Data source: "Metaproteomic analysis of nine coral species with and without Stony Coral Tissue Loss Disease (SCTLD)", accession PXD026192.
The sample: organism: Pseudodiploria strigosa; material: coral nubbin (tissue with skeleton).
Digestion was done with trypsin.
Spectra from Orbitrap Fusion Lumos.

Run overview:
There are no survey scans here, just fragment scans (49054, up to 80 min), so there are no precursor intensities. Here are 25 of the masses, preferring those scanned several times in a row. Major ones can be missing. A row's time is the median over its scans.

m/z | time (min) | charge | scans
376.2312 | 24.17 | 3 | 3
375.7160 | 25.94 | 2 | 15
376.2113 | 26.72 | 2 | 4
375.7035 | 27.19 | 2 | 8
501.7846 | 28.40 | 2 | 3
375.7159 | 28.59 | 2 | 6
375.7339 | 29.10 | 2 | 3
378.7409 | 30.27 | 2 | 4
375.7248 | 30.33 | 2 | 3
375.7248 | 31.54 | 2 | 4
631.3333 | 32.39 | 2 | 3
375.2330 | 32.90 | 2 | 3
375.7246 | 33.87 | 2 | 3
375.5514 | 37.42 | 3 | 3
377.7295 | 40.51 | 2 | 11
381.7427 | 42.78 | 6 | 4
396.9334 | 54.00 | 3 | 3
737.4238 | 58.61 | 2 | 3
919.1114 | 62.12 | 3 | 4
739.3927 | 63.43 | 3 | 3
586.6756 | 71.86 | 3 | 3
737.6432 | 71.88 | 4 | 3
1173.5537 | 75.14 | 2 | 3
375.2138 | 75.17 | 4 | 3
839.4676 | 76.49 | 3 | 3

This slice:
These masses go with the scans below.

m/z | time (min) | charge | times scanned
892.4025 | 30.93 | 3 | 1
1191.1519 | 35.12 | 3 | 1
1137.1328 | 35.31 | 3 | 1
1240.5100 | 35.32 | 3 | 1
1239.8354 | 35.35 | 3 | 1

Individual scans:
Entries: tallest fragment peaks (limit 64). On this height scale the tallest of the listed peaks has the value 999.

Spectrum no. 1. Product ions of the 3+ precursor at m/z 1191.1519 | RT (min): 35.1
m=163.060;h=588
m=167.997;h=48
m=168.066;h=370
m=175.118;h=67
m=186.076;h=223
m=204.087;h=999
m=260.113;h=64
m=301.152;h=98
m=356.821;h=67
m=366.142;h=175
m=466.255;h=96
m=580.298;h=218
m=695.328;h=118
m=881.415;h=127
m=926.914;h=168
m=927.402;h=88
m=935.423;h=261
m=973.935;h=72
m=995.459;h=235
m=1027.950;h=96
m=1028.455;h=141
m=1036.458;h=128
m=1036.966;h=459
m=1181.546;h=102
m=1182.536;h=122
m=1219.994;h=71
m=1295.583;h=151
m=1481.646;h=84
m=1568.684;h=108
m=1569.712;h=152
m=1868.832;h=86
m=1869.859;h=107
Annotation: 168.066 is oxonium HexNAc-2H2O | 175.118 is y1 | 186.076 is oxonium HexNAc-H2O | 204.087 is oxonium HexNAc | 301.152 is b3 | 366.142 is oxonium HexHexNAc | 466.255 is y4 | 580.298 is y5 | 695.328 is y6 | 881.415 is y8 | 995.459 is y9 | 1036.458 is Y1²⁺ | 1181.546 is y10 | 1295.583 is y11 | 1481.646 is y12 | 1568.684 is y13 | 1868.832 is Y0
Rank 1: SN[Glycan:HexNAc2Hex8]VSWNWNSVDNGPHR 0.90

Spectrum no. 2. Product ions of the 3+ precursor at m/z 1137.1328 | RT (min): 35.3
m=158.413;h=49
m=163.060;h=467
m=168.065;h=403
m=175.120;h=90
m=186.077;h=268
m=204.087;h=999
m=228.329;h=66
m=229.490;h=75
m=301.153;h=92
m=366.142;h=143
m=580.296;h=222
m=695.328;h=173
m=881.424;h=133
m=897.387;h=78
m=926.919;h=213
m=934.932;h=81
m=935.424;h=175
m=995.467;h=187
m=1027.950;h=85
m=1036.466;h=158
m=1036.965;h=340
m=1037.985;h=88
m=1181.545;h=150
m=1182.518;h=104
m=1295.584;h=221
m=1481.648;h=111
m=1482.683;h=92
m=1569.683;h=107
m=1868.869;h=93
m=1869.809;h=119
Annotation: 168.065 is oxonium HexNAc-2H2O | 175.120 is y1 | 186.077 is oxonium HexNAc-H2O | 204.087 is oxonium HexNAc | 301.153 is b3 | 366.142 is oxonium HexHexNAc | 580.296 is y5 | 695.328 is y6 | 881.424 is y8 | 934.932 is Y0²⁺ | 995.467 is y9 | 1036.466 is Y1²⁺ | 1036.965 is Y1²⁺ isotope | 1181.545 is y10 | 1295.584 is y11 | 1481.648 is y12 | 1868.869 is Y0
Rank 1: SN[Glycan:HexNAc2Hex7]VSWNWNSVDNGPHR 0.90

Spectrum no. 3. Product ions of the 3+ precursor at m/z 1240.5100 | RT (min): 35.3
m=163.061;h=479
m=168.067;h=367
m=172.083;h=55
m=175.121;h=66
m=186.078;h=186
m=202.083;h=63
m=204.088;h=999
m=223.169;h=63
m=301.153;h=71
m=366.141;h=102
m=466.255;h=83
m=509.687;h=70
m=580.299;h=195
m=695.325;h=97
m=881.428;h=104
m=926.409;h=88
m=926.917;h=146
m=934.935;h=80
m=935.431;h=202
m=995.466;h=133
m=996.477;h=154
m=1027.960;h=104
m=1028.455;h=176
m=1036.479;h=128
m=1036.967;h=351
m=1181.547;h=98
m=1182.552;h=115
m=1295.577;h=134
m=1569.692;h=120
Annotation: 168.067 is oxonium HexNAc-2H2O | 175.121 is y1 | 186.078 is oxonium HexNAc-H2O | 202.083 is b2 | 204.088 is oxonium HexNAc | 301.153 is b3 | 366.141 is oxonium HexHexNAc | 466.255 is y4 | 580.299 is y5 | 695.325 is y6 | 881.428 is y8 | 934.935 is Y0²⁺ | 995.466 is y9 | 996.477 is y9 isotope | 1036.479 is Y1²⁺ | 1181.547 is y10 | 1182.552 is y10 isotope
Rank 1: SNVSWNWNSVDNGPHR, glycosylated (about 1851 Da of glycan, composition uncertain) 0.90

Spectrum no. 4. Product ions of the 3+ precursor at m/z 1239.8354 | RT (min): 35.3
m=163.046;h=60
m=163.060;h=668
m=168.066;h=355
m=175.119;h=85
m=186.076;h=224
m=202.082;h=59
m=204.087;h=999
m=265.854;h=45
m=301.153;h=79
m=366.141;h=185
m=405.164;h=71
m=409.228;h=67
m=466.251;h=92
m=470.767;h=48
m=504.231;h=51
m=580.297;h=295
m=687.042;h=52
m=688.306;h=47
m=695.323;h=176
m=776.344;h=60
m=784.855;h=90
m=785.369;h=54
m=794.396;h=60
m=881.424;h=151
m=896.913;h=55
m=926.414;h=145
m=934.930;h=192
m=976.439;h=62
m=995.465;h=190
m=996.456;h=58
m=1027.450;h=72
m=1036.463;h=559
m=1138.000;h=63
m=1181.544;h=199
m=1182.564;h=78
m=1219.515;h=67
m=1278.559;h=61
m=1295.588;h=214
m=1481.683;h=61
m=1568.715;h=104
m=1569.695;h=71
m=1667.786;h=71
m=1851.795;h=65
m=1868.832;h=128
Annotation: 168.066 is oxonium HexNAc-2H2O | 175.119 is y1 | 186.076 is oxonium HexNAc-H2O | 202.082 is b2 | 204.087 is oxonium HexNAc | 301.153 is b3 | 366.141 is oxonium HexHexNAc | 409.228 is y3 | 466.251 is y4 | 580.297 is y5 | 688.306 is b6 | 695.323 is y6 | 776.344 is y13-NH3²⁺ | 784.855 is y13²⁺ | 794.396 is y7 | 881.424 is y8 | 934.930 is Y0²⁺ | 995.465 is y9 | 1036.463 is Y1²⁺ | 1138.000 is Y2²⁺ | 1181.544 is y10 | 1278.559 is y11-NH3 | 1295.588 is y11 | 1481.683 is y12 | 1568.715 is y13 | 1667.786 is y14 | 1868.832 is Y0
Rank 1: SNVSWNWNSVDNGPHR with an N-glycan of about 1849 Da, composition not settled 0.90

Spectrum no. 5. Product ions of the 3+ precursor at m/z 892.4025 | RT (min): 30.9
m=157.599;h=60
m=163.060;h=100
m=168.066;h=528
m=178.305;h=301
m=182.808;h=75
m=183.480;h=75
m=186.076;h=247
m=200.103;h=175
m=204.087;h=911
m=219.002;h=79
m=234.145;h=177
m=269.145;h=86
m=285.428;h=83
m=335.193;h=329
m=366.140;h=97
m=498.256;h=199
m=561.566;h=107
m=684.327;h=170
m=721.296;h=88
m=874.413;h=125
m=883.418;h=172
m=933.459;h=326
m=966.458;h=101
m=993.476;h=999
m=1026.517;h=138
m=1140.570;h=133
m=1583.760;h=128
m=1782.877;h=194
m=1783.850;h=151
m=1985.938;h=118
Annotation: 168.066 is oxonium HexNAc-2H2O | 186.076 is oxonium HexNAc-H2O | 200.103 is b2 | 204.087 is oxonium HexNAc | 234.145 is y2 | 335.193 is y3 | 366.140 is oxonium HexHexNAc | 498.256 is y4 | 684.327 is y5 | 993.476 is Y1²⁺ | 1026.517 is y8 | 1140.570 is y9 | 1583.760 is y13 | 1782.877 is Y0 | 1985.938 is Y1
Rank 1: AQN[Glycan:HexNAc2Hex3]DTINKDVWYTSK 0.90

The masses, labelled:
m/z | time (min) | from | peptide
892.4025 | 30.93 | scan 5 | AQN[Glycan:HexNAc2Hex3]DTINKDVWYTSK
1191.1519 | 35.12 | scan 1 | SN[Glycan:HexNAc2Hex8]VSWNWNSVDNGPHR
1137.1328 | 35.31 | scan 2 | SN[Glycan:HexNAc2Hex7]VSWNWNSVDNGPHR
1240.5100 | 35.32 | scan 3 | SNVSWNWNSVDNGPHR plus an N-glycan near 1851 Da; its composition is open
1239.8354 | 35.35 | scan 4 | SNVSWNWNSVDNGPHR with an N-glycan of about 1849 Da, composition not settled